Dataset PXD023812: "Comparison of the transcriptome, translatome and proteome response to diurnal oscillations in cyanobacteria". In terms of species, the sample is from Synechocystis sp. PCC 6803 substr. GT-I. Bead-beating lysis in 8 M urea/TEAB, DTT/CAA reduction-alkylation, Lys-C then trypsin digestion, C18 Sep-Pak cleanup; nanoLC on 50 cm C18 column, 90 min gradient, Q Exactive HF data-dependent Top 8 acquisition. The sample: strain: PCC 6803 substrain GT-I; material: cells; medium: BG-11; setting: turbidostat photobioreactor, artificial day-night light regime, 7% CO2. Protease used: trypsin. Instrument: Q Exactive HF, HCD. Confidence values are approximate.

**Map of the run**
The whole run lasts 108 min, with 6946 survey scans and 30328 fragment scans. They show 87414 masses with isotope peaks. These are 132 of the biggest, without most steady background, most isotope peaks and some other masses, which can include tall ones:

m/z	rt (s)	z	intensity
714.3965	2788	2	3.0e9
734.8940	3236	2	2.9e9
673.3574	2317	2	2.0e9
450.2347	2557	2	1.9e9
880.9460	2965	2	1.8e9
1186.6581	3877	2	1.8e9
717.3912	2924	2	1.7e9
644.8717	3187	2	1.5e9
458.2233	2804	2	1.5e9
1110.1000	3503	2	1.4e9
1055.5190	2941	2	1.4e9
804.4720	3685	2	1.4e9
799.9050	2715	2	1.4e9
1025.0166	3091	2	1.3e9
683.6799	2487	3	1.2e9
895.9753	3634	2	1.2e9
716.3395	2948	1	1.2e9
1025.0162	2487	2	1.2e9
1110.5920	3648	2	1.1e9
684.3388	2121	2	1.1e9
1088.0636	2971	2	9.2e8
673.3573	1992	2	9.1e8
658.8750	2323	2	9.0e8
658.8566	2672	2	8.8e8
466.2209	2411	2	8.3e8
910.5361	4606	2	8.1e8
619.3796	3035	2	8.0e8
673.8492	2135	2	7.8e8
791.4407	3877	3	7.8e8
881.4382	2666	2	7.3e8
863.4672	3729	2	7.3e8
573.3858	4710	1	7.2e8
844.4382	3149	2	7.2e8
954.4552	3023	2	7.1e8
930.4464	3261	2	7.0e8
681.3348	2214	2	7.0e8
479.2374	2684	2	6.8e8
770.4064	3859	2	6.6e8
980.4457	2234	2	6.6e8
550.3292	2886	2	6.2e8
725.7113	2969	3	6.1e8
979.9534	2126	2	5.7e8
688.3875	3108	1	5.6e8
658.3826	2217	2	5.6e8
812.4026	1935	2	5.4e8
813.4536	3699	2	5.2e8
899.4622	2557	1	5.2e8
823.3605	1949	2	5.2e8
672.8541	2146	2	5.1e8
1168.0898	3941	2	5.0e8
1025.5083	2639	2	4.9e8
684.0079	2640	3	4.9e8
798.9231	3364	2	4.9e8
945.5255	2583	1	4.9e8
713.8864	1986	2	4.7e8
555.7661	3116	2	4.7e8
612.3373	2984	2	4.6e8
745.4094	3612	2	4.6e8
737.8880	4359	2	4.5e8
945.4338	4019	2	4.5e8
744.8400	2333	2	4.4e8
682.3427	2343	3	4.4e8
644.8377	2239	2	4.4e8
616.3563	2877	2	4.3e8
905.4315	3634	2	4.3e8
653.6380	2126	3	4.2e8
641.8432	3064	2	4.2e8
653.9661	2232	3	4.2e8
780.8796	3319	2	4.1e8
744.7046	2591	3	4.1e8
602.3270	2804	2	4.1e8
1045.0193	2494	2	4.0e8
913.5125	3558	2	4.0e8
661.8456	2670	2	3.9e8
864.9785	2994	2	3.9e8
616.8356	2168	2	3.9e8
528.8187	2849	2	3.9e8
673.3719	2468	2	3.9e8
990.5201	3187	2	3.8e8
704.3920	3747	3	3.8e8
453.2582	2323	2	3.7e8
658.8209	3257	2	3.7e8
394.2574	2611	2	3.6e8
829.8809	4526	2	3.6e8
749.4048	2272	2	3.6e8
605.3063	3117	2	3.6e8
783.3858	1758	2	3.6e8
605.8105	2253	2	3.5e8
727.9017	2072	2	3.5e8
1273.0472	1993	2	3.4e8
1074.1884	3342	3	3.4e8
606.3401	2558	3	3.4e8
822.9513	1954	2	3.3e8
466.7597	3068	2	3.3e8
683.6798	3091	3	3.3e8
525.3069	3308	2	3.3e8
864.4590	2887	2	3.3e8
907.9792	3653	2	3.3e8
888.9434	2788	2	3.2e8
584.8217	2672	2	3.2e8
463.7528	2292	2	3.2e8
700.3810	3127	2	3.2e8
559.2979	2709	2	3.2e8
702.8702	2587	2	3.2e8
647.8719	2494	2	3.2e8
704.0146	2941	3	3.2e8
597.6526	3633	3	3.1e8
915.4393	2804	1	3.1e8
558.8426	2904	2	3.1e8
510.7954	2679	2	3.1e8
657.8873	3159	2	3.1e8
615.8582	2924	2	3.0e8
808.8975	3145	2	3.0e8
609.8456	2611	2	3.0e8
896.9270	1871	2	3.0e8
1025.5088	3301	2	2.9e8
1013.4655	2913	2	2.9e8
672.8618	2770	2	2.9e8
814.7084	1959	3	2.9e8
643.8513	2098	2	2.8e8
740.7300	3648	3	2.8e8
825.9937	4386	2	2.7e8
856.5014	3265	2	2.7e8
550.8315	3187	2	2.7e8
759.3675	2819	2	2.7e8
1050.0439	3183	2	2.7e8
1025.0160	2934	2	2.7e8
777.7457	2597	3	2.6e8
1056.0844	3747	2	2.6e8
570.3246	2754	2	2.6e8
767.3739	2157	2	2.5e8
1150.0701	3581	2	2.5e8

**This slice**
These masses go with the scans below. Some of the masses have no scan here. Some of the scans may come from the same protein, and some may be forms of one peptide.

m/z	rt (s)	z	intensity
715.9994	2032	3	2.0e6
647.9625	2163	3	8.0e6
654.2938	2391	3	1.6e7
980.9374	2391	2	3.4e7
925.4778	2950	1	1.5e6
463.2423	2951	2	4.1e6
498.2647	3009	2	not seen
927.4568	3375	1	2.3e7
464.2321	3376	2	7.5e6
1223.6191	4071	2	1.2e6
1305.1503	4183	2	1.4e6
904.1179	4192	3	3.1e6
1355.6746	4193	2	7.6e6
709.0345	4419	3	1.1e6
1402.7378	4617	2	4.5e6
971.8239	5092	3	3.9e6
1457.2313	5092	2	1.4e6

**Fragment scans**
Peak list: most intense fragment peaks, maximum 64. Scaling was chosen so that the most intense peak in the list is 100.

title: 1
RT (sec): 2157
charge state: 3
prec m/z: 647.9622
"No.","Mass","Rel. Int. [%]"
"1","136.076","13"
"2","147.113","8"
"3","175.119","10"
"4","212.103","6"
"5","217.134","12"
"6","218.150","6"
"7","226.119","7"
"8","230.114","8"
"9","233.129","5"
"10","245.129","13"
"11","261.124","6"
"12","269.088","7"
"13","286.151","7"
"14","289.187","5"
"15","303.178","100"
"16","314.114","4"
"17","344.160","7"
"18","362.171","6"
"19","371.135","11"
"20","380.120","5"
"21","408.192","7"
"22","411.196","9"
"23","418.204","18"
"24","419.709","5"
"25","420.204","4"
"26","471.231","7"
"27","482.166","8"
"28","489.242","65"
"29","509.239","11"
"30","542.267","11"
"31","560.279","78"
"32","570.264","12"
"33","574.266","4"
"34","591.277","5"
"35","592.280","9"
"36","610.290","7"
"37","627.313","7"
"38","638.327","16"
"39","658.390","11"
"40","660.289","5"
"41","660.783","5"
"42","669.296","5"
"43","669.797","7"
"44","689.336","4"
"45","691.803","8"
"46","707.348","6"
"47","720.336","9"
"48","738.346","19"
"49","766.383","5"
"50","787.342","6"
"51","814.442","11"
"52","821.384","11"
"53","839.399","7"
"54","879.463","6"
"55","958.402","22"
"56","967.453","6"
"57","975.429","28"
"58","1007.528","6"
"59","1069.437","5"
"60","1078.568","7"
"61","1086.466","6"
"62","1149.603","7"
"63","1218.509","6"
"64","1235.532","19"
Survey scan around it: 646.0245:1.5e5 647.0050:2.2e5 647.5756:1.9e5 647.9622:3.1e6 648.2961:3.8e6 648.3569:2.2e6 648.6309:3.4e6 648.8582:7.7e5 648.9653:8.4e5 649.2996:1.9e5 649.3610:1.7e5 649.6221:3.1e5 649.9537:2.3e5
Ion assignments:
immonium Y: 136.076
y1: 175.119
TQ-H2O internal: 212.103
a2: 217.134
TQ internal: 230.114
PY-CO internal: 233.129
b2: 245.129
PY internal: 261.124
GNN[Ammonia-loss] internal: 269.088
y2-NH3: 286.151
y2: 303.178
PYT-H2O internal: 344.160
PYT internal: 362.171
b3: 408.192
y3: 418.204
y4-H2O: 471.231
y4: 489.242
b4: 509.239
y5-H2O: 542.267
y5: 560.279
PYTTQ internal: 591.277
b5-H2O: 592.280
b5: 610.290
y6-H2O: 689.336
y6: 707.348
b6-H2O: 720.336
b6: 738.346
y7-NH3: 787.342
b7-H2O: 821.384
b7: 839.399
y9-NH3: 958.402
b8: 967.453
y9: 975.429
y10-NH3: 1086.466
b11-NH3: 1218.509
b11: 1235.532
Shortlist:
- FPYTTQTQGNN[Ammonia-loss]FAADQR: 50%
- FPYTTQTQGN[Ammonia-loss]NFAADQR: 20%
- anything else: 30%
These differ only in where the modification sits.
Source protein: C-phycocyanin alpha subunit (cpcA, Q54715), if the peptide is right

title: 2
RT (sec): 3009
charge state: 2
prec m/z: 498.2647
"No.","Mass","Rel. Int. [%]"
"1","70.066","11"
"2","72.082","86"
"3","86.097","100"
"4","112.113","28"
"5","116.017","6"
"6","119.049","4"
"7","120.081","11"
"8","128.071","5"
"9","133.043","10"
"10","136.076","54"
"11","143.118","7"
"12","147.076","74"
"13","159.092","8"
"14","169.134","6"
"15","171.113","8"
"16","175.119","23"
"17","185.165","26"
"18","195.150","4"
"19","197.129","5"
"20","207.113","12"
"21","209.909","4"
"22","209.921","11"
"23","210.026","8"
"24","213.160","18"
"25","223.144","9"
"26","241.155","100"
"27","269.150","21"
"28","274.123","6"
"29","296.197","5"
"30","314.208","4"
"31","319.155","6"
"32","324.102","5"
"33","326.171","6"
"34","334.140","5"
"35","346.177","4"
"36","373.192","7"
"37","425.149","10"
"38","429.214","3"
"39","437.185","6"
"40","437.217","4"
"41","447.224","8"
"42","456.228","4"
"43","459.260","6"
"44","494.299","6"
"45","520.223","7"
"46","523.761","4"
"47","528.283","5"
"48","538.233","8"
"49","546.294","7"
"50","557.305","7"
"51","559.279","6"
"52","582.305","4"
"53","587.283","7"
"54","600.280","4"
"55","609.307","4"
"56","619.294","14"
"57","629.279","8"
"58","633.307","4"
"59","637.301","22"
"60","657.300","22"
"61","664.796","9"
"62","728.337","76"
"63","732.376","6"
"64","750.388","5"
Ion assignments:
immonium V: 72.082
immonium L/I: 86.097
immonium C(cam): 133.043
immonium Y: 136.076
VA-CO internal: 143.118
y2: 147.076
VA internal: 171.113
a2: 185.165
b2-H2O: 195.150
b2: 213.160
C[Carbamidomethyl]L internal: 274.123
b3-H2O: 296.197
b3: 314.208
YC[Carbamidomethyl] internal: 324.102
C[Carbamidomethyl]LV internal: 373.192
TYC[Carbamidomethyl] internal: 425.149
YC[Carbamidomethyl]L internal: 437.185
b4-H2O: 459.260
TYC[Carbamidomethyl]L internal: 538.233
a5: 609.307
b5-H2O: 619.294
b5: 637.301
b6-H2O: 732.376
b6: 750.388
Shortlist:
- IVTYC[Carbamidomethyl]LVAG: 98%
Source protein: C-phycocyanin alpha subunit (cpcA, Q54715)

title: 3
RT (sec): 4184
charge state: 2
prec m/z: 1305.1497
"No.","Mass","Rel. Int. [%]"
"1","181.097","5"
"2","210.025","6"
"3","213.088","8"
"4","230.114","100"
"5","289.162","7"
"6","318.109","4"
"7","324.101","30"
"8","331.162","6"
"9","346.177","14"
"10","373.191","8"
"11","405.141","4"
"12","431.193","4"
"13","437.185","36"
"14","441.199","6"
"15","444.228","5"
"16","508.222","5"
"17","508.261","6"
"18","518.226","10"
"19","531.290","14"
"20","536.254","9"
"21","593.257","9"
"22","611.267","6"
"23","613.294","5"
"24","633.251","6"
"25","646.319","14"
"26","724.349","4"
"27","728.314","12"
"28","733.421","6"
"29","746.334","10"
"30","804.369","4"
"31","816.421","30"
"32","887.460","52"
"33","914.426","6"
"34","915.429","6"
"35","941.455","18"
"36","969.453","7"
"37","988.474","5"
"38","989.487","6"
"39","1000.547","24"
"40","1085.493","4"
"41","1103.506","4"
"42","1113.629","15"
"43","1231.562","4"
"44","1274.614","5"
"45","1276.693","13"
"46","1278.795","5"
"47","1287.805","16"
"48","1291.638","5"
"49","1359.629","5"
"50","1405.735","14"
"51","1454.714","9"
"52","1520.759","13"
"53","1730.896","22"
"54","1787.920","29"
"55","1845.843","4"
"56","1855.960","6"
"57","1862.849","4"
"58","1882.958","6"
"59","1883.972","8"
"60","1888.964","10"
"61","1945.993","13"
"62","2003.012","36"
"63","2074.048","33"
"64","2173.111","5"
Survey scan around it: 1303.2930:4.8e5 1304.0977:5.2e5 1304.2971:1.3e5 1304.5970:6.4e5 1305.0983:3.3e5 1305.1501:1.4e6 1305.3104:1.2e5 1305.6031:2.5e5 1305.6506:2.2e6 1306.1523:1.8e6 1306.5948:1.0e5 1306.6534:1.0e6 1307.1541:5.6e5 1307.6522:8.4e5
Ion assignments:
y2: 289.162
b2: 324.101
C[Carbamidomethyl]LV internal: 373.191
b3: 437.185
C[Carbamidomethyl]LVA internal: 444.228
a4: 508.261
y4: 531.290
b4: 536.254
y5: 646.319
b8-H2O: 804.369
y7: 816.421
y8: 887.460
y9: 1000.547
y10: 1113.629
y11: 1276.693
y12: 1405.735
y13: 1520.759
y15: 1730.896
y16: 1787.920
y17: 1888.964
y18: 1945.993
y19: 2003.012
y20: 2074.048
y21: 2173.111
Shortlist:
- YC[Carbamidomethyl]LVAGGTGPLDEYLIAGIDEINR: 99%
Source protein: C-phycocyanin alpha subunit (cpcA, Q54715)

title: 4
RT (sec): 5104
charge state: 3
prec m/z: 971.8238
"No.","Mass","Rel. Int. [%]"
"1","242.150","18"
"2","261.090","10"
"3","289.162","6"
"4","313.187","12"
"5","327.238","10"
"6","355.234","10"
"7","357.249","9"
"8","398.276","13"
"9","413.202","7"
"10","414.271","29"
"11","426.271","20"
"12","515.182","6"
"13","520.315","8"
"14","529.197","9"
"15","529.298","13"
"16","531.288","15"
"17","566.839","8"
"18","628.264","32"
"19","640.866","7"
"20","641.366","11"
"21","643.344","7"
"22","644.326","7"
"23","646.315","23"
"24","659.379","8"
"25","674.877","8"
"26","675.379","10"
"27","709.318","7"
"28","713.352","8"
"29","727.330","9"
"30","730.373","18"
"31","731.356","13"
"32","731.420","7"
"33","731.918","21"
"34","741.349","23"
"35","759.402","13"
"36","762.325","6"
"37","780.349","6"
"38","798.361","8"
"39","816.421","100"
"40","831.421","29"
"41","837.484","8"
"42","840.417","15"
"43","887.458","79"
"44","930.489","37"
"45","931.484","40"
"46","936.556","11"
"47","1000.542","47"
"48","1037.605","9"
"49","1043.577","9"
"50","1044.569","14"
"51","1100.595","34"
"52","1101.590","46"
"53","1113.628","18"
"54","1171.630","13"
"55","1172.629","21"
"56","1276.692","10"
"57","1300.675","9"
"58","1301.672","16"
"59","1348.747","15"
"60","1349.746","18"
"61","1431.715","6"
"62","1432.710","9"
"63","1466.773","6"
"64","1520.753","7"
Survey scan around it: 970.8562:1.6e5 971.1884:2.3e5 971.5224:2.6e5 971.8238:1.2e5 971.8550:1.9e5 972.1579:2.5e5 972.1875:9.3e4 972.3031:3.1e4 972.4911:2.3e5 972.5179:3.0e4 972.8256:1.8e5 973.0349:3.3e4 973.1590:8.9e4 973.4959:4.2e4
Relative to scan 3, this peptide measures about 304.16 Da heavier. The peaks in common include that scan's y4, y5, y7, y8, y9, y10, y11 and y13. Moved by the same mass: scan 3's b2 to 628.264 (b5 here), b3 to 741.349 (b6 here), b4 to 840.417 (b7 here).
Ion assignments:
IAG internal: 242.150
y2: 289.162
LIAG internal: 355.234
VTYC[Trioxidation] internal: 515.182
TYC[Trioxidation]L internal: 529.197
y4: 531.288
b5: 628.264
y5: 646.315
a6: 713.352
PLDEYL internal: 731.356
b6: 741.349
y6: 759.402
y7: 816.421
b7: 840.417
y8: 887.458
y9: 1000.542
y10: 1113.628
y11: 1276.692
y13: 1520.753
Shortlist:
- IVTYC[Trioxidation]LVAGGTGPLDEYLIAGIDEINR: 85%
- anything else: 15%
Source protein: C-phycocyanin alpha subunit (cpcA, Q54715)

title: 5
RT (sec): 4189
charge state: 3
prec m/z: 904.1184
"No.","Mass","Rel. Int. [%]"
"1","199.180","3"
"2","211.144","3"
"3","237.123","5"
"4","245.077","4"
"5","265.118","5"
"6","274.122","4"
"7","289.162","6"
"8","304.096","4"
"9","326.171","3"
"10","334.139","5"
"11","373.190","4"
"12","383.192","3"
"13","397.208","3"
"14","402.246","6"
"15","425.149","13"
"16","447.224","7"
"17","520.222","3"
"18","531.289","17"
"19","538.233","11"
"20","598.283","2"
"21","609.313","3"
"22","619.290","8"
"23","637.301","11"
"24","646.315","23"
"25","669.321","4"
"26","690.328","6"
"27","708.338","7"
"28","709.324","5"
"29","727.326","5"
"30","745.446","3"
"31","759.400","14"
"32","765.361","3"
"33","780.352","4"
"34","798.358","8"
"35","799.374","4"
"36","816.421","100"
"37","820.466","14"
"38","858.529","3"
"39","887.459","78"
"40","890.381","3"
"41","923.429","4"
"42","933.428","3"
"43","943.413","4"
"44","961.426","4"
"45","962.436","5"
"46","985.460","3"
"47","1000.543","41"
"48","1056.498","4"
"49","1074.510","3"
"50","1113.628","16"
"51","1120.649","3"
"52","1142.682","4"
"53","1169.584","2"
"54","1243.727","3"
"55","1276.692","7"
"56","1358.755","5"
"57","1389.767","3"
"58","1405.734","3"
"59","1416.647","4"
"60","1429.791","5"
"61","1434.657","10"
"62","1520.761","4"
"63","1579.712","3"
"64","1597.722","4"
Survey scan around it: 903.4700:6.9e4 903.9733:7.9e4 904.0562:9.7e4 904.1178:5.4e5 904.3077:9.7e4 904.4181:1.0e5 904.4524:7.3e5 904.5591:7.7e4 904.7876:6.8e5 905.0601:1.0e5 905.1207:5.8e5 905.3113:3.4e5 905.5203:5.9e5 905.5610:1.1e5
Compared with scan 3, the neutral mass is about 101.05 Da heavier. Recurring here: that scan's y5, y7, y8, y9, y10, y11, y12 and y13. Shifted by that mass: that scan's b2 to 425.149 (b3 here), b3 to 538.233 (b4 here), b4 to 637.301 (b5 here).
Ion assignments:
PL internal: 211.144
a2: 237.123
DE internal: 245.077
b2: 265.118
C[Carbamidomethyl]L internal: 274.122
y2: 289.162
PLD internal: 326.171
C[Carbamidomethyl]LV internal: 373.190
GPLD internal: 383.192
y3: 402.246
b3: 425.149
b4-H2O: 520.222
y4: 531.289
b4: 538.233
b5-H2O: 619.290
b5: 637.301
y5: 646.315
b6-H2O: 690.328
b6: 708.338
y6: 759.400
b7: 765.361
y7: 816.421
y8: 887.459
b9: 923.429
b10-H2O: 962.436
y9: 1000.543
y10: 1113.628
y11: 1276.692
y12: 1405.734
b14-H2O: 1416.647
b14: 1434.657
y13: 1520.761
b15-H2O: 1579.712
b15: 1597.722
Shortlist:
- TYC[Carbamidomethyl]LVAGGTGPLDEYLIAGIDEINR: 99%
Source protein: C-phycocyanin alpha subunit (cpcA, Q54715)

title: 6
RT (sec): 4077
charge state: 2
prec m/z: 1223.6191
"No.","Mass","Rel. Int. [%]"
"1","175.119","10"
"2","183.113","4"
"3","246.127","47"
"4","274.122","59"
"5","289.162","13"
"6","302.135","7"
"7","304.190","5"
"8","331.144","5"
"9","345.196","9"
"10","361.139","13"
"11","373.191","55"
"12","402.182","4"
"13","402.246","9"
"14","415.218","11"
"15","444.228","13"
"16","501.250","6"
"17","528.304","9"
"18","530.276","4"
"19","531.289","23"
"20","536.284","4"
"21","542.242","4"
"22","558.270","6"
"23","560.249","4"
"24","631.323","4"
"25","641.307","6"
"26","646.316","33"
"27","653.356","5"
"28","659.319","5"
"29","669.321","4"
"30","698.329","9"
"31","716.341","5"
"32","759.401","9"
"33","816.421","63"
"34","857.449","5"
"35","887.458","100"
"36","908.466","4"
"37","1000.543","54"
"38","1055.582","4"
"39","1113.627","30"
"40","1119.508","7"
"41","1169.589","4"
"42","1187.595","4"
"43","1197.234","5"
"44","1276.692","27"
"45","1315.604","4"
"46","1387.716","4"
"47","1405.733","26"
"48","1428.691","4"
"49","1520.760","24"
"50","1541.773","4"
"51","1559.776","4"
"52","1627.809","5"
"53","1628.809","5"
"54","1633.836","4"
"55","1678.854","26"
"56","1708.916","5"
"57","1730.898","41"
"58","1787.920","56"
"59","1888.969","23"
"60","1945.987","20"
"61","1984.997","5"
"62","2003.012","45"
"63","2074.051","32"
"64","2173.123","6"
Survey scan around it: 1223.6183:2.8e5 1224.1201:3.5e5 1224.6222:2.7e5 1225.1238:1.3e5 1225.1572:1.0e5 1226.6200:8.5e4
Against scan 3, this peptide measures about 163.06 Da lighter. Shared peaks include that scan's y13, y15, y16, y17, y18, y19, y20 and y21. Shifted by that mass: scan 3's b3 to 274.122 (b2 here), b4 to 373.191 (b3 here).
Ion assignments:
y1: 175.119
a2: 246.127
b2: 274.122
y2: 289.162
a3: 345.196
b3: 373.191
y3: 402.246
b4: 444.228
b5: 501.250
a6: 530.276
y4: 531.289
b6: 558.270
a7: 631.323
b7-H2O: 641.307
y5: 646.316
b7: 659.319
b8-H2O: 698.329
b8: 716.341
y6: 759.401
y7: 816.421
y8: 887.458
b10-H2O: 908.466
y9: 1000.543
y10: 1113.627
y11: 1276.692
b13-H2O: 1315.604
y12-H2O: 1387.716
y12: 1405.733
b14-H2O: 1428.691
y13: 1520.760
b15-H2O: 1541.773
b15: 1559.776
y14: 1633.836
y15: 1730.898
y16: 1787.920
y17: 1888.969
y18: 1945.987
y19-H2O: 1984.997
y19: 2003.012
y20: 2074.051
y21: 2173.123
Shortlist:
- C[Carbamidomethyl]LVAGGTGPLDEYLIAGIDEINR: 99%
Source protein: C-phycocyanin alpha subunit (cpcA, Q54715)

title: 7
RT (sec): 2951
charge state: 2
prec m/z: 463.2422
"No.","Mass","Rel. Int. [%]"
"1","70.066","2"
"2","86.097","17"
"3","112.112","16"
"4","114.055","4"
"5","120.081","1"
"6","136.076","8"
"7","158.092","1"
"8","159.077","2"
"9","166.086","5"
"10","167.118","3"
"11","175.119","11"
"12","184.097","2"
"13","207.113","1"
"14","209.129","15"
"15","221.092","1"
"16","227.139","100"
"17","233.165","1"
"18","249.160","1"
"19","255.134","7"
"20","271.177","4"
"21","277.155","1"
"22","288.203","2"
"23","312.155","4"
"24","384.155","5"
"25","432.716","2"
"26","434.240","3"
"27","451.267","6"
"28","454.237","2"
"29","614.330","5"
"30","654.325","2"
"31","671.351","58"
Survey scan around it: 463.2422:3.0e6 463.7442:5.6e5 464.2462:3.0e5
Ion assignments:
immonium L/I: 86.097
a1: 114.055
immonium Y: 136.076
y1-NH3: 158.092
y1: 175.119
GY internal: 221.092
a2: 227.139
YL-CO internal: 249.160
b2: 255.134
y2-NH3: 271.177
YL internal: 277.155
y2: 288.203
b3: 312.155
GYY internal: 384.155
y3-NH3: 434.240
y3: 451.267
prec-H2O 2+: 454.237
y4: 614.330
y5-NH3: 654.325
y5: 671.351
Shortlist:
- [Delta:H(2)C(2)]-DIGYYLR: 85%
- anything else: 15%
Source protein: C-phycocyanin alpha subunit (cpcA, Q54715)

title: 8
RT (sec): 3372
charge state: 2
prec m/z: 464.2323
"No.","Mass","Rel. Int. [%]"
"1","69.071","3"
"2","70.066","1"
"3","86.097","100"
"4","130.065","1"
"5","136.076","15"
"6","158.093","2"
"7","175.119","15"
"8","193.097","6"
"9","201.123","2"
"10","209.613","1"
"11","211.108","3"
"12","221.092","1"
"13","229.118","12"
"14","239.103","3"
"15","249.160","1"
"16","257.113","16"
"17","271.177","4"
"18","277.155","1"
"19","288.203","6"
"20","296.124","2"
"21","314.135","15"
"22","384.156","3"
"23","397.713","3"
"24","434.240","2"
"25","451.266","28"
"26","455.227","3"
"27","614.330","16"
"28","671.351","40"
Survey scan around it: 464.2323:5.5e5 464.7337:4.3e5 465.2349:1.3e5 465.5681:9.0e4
Compared with scan 7, this peptide measures about 1.98 Da heavier. Shared peaks include that scan's y1, y2, y3, y4 and y5. Moved by the same mass: that scan's b2 to 257.113, b3 to 314.135.
Ion assignments:
immonium L/I: 86.097
immonium Y: 136.076
y1-NH3: 158.093
y1: 175.119
GY-CO internal: 193.097
GY internal: 221.092
a2: 229.118
b2-H2O: 239.103
YL-CO internal: 249.160
b2: 257.113
y2-NH3: 271.177
YL internal: 277.155
y2: 288.203
b3-H2O: 296.124
b3: 314.135
GYY internal: 384.156
y3-NH3: 434.240
y3: 451.266
prec-H2O 2+: 455.227
y4: 614.330
y5: 671.351
Shortlist:
- [Formyl]-DIGYYLR: 85%
- anything else: 15%
Source protein: C-phycocyanin alpha subunit (cpcA, Q54715)

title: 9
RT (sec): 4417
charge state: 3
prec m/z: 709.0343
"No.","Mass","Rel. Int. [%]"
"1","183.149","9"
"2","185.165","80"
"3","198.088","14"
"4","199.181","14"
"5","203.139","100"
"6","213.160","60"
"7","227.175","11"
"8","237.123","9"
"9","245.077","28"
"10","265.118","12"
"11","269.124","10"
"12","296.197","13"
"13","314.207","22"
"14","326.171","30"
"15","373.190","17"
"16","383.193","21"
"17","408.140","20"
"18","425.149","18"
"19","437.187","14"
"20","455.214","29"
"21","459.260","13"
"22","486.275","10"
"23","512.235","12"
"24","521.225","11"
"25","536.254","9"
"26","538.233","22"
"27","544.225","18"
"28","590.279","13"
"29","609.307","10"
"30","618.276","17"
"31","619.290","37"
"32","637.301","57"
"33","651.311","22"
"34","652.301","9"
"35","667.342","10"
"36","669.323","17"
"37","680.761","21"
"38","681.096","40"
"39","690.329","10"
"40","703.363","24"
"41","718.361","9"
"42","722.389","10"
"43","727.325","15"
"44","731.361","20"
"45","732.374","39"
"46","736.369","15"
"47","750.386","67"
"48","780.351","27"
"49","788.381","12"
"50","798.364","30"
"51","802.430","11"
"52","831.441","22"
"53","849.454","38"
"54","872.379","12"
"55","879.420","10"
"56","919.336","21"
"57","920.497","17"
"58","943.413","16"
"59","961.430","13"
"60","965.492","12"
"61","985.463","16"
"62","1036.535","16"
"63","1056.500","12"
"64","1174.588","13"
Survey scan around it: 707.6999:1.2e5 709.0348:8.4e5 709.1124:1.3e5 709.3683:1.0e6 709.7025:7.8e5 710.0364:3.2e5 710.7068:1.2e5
Against scan 2, this peptide measures about 1129.57 Da heavier. Recurring here: scan 2's b2, b3, b5 and b6.
Ion assignments:
a2: 185.165
LI-CO internal: 199.181
y2: 203.139
b2: 213.160
LI internal: 227.175
TY-CO internal: 237.123
DE internal: 245.077
TY internal: 265.118
b3-H2O: 296.197
b3: 314.207
PLD internal: 326.171
C[Carbamidomethyl]LV internal: 373.190
GPLD internal: 383.193
DEY internal: 408.140
TYC[Carbamidomethyl] internal: 425.149
YC[Carbamidomethyl]L internal: 437.187
PLDE internal: 455.214
b4-H2O: 459.260
LDEY internal: 521.225
YC[Carbamidomethyl]LV internal: 536.254
TYC[Carbamidomethyl]L internal: 538.233
a5: 609.307
PLDEY internal: 618.276
b5-H2O: 619.290
b5: 637.301
prec-NH3 3+: 703.363
a6: 722.389
PLDEYL internal: 731.361
b6-H2O: 732.374
b6: 750.386
b7-H2O: 831.441
b7: 849.454
b8: 920.497
b12-H2O: 1174.588
Shortlist:
- IVTYC[Carbamidomethyl]LVAGGTGPLDEYLIA: 90%
Source protein: C-phycocyanin alpha subunit (cpcA, Q54715)

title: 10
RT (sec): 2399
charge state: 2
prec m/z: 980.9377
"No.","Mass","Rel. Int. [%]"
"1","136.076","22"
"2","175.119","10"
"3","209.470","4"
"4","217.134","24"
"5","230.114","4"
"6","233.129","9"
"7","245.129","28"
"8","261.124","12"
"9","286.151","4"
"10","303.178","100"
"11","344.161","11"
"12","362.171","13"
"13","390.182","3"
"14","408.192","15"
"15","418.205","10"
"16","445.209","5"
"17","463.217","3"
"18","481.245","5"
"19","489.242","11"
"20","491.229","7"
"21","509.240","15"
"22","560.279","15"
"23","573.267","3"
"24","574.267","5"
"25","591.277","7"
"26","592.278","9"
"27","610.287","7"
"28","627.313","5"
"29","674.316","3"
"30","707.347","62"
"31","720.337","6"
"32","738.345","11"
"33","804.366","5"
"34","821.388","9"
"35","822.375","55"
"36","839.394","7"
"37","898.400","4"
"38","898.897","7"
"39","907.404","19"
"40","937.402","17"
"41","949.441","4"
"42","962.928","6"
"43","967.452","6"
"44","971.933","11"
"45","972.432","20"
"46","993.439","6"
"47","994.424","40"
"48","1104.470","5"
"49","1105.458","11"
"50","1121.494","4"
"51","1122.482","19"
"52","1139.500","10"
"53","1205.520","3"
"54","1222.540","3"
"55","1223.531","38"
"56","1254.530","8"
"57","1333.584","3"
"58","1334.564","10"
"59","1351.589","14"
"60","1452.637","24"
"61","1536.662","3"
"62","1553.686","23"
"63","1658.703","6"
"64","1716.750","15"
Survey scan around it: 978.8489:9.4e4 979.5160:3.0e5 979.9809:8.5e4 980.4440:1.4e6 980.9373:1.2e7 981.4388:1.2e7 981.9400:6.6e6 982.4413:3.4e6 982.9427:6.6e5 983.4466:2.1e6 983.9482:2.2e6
Ion assignments:
immonium Y: 136.076
y1: 175.119
a2: 217.134
TQ internal: 230.114
PY-CO internal: 233.129
b2: 245.129
PY internal: 261.124
y2-NH3: 286.151
y2: 303.178
PYT-H2O internal: 344.161
PYT internal: 362.171
b3-H2O: 390.182
b3: 408.192
y3: 418.205
PYTT internal: 463.217
a4: 481.245
y4: 489.242
b4-H2O: 491.229
b4: 509.240
y5: 560.279
PYTTQ internal: 591.277
b5-H2O: 592.278
b5: 610.287
y6: 707.347
b6-H2O: 720.337
b6: 738.345
y7-H2O: 804.366
b7-H2O: 821.388
y7: 822.375
b7: 839.394
y16-H2O 2+: 898.400
y16-NH3 2+: 898.897
y16 2+: 907.404
y8: 937.402
b8-H2O: 949.441
b8: 967.452
prec-H2O 2+: 971.933
prec-NH3 2+: 972.432
y9: 994.424
y10-H2O: 1104.470
y10-NH3: 1105.458
b10-H2O: 1121.494
y10: 1122.482
b10: 1139.500
y11-H2O: 1205.520
y11: 1223.531
b11: 1254.530
y12-H2O: 1333.584
y12-NH3: 1334.564
y12: 1351.589
y13: 1452.637
y14-NH3: 1536.662
y14: 1553.686
b15: 1658.703
y15: 1716.750
Shortlist:
- FPYTTQTQGN[Deamidated]N[Deamidated]FAADQR: 99%
Source protein: C-phycocyanin alpha subunit (cpcA, Q54715)

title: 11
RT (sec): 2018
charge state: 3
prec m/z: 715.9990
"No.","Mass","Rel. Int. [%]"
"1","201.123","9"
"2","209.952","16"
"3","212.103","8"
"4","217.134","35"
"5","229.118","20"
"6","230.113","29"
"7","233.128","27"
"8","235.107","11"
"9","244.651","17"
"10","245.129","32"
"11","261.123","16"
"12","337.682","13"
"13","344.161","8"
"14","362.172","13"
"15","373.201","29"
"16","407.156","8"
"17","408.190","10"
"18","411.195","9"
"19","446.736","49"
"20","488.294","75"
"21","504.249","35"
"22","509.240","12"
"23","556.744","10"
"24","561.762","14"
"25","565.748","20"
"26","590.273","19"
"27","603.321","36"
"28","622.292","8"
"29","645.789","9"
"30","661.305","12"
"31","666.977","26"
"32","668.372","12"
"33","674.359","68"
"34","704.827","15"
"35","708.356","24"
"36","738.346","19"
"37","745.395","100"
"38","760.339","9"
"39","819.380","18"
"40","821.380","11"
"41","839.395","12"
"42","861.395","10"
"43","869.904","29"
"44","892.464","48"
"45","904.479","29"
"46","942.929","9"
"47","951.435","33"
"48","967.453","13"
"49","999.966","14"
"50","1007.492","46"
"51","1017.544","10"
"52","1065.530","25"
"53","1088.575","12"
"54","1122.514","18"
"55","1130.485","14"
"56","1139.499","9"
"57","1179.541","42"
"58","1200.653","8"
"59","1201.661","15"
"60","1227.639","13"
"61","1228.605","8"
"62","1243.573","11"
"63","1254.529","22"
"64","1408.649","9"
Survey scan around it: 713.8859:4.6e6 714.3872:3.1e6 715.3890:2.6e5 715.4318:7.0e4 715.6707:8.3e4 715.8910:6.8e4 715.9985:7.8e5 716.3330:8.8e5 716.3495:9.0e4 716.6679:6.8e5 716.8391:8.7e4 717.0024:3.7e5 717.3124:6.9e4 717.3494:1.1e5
Against scan 10, the neutral mass is about 185.11 Da heavier. Recurring here: that scan's b2, b3, b4, b6, b7, b8, b10 and b11. Shifted by that mass: that scan's y2 to 488.294 (y4 here), y3 to 603.321 (y5 here), y4 to 674.359 (y6 here), y5 to 745.395 (y7 here), y6 to 892.464 (y8 here).
Ion assignments:
TQ-H2O internal: 212.103
a2: 217.134
TQ internal: 230.113
PY-CO internal: 233.128
y4 2+: 244.651
b2: 245.129
PY internal: 261.123
y6 2+: 337.682
PYT-H2O internal: 344.161
PYT internal: 362.172
y7 2+: 373.201
b3: 408.190
y8 2+: 446.736
y4: 488.294
y9 2+: 504.249
b4: 509.240
y10 2+: 561.762
y11 2+: 590.273
y5: 603.321
y12-NH3 2+: 645.789
y18 3+: 666.977
y6: 674.359
y13 2+: 704.827
b6: 738.346
y7: 745.395
y14-NH3 2+: 760.339
y15 2+: 819.380
b7-H2O: 821.380
b7: 839.395
y16-NH3 2+: 861.395
y16 2+: 869.904
y8: 892.464
y17-NH3 2+: 942.929
y17 2+: 951.435
b8: 967.453
y18 2+: 999.966
y9: 1007.492
y10: 1122.514
b10: 1139.499
y11: 1179.541
b11: 1254.529
y13: 1408.649
Shortlist:
- FPYTTQTQGN[Deamidated]N[Deamidated]FAADQRGK: 99%
Source protein: C-phycocyanin alpha subunit (cpcA, Q54715)

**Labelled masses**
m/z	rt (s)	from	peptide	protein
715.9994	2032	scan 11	FPYTTQTQGN[Deamidated]N[Deamidated]FAADQRGK	cpcA
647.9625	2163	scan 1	FPYTTQTQGNN[Ammonia-loss]FAADQR (uncertain)	cpcA, if the peptide is right
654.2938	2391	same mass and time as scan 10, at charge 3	FPYTTQTQGN[Deamidated]N[Deamidated]FAADQR	cpcA
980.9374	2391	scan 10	FPYTTQTQGN[Deamidated]N[Deamidated]FAADQR	cpcA
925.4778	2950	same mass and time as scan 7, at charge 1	[Delta:H(2)C(2)]-DIGYYLR	cpcA
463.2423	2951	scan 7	[Delta:H(2)C(2)]-DIGYYLR	cpcA
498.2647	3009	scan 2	IVTYC[Carbamidomethyl]LVAG	cpcA
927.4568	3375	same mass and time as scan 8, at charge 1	[Formyl]-DIGYYLR	cpcA
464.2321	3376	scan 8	[Formyl]-DIGYYLR	cpcA
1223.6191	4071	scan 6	C[Carbamidomethyl]LVAGGTGPLDEYLIAGIDEINR	cpcA
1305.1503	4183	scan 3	YC[Carbamidomethyl]LVAGGTGPLDEYLIAGIDEINR	cpcA
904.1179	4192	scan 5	TYC[Carbamidomethyl]LVAGGTGPLDEYLIAGIDEINR	cpcA
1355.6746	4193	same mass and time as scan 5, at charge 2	TYC[Carbamidomethyl]LVAGGTGPLDEYLIAGIDEINR	cpcA
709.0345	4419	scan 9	IVTYC[Carbamidomethyl]LVAGGTGPLDEYLIA	cpcA
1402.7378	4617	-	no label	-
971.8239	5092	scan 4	IVTYC[Trioxidation]LVAGGTGPLDEYLIAGIDEINR	cpcA
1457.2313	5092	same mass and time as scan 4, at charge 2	IVTYC[Trioxidation]LVAGGTGPLDEYLIAGIDEINR	cpcA

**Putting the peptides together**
- Scans 2, 3, 4, 5, 6, 7, 8, 9, 10 and 11: 9 peptides of C-phycocyanin alpha subunit (cpcA, Q54715). These scans cover residues 63-81 and 87-120 of its 162 residues. Scan 1 may belong here too.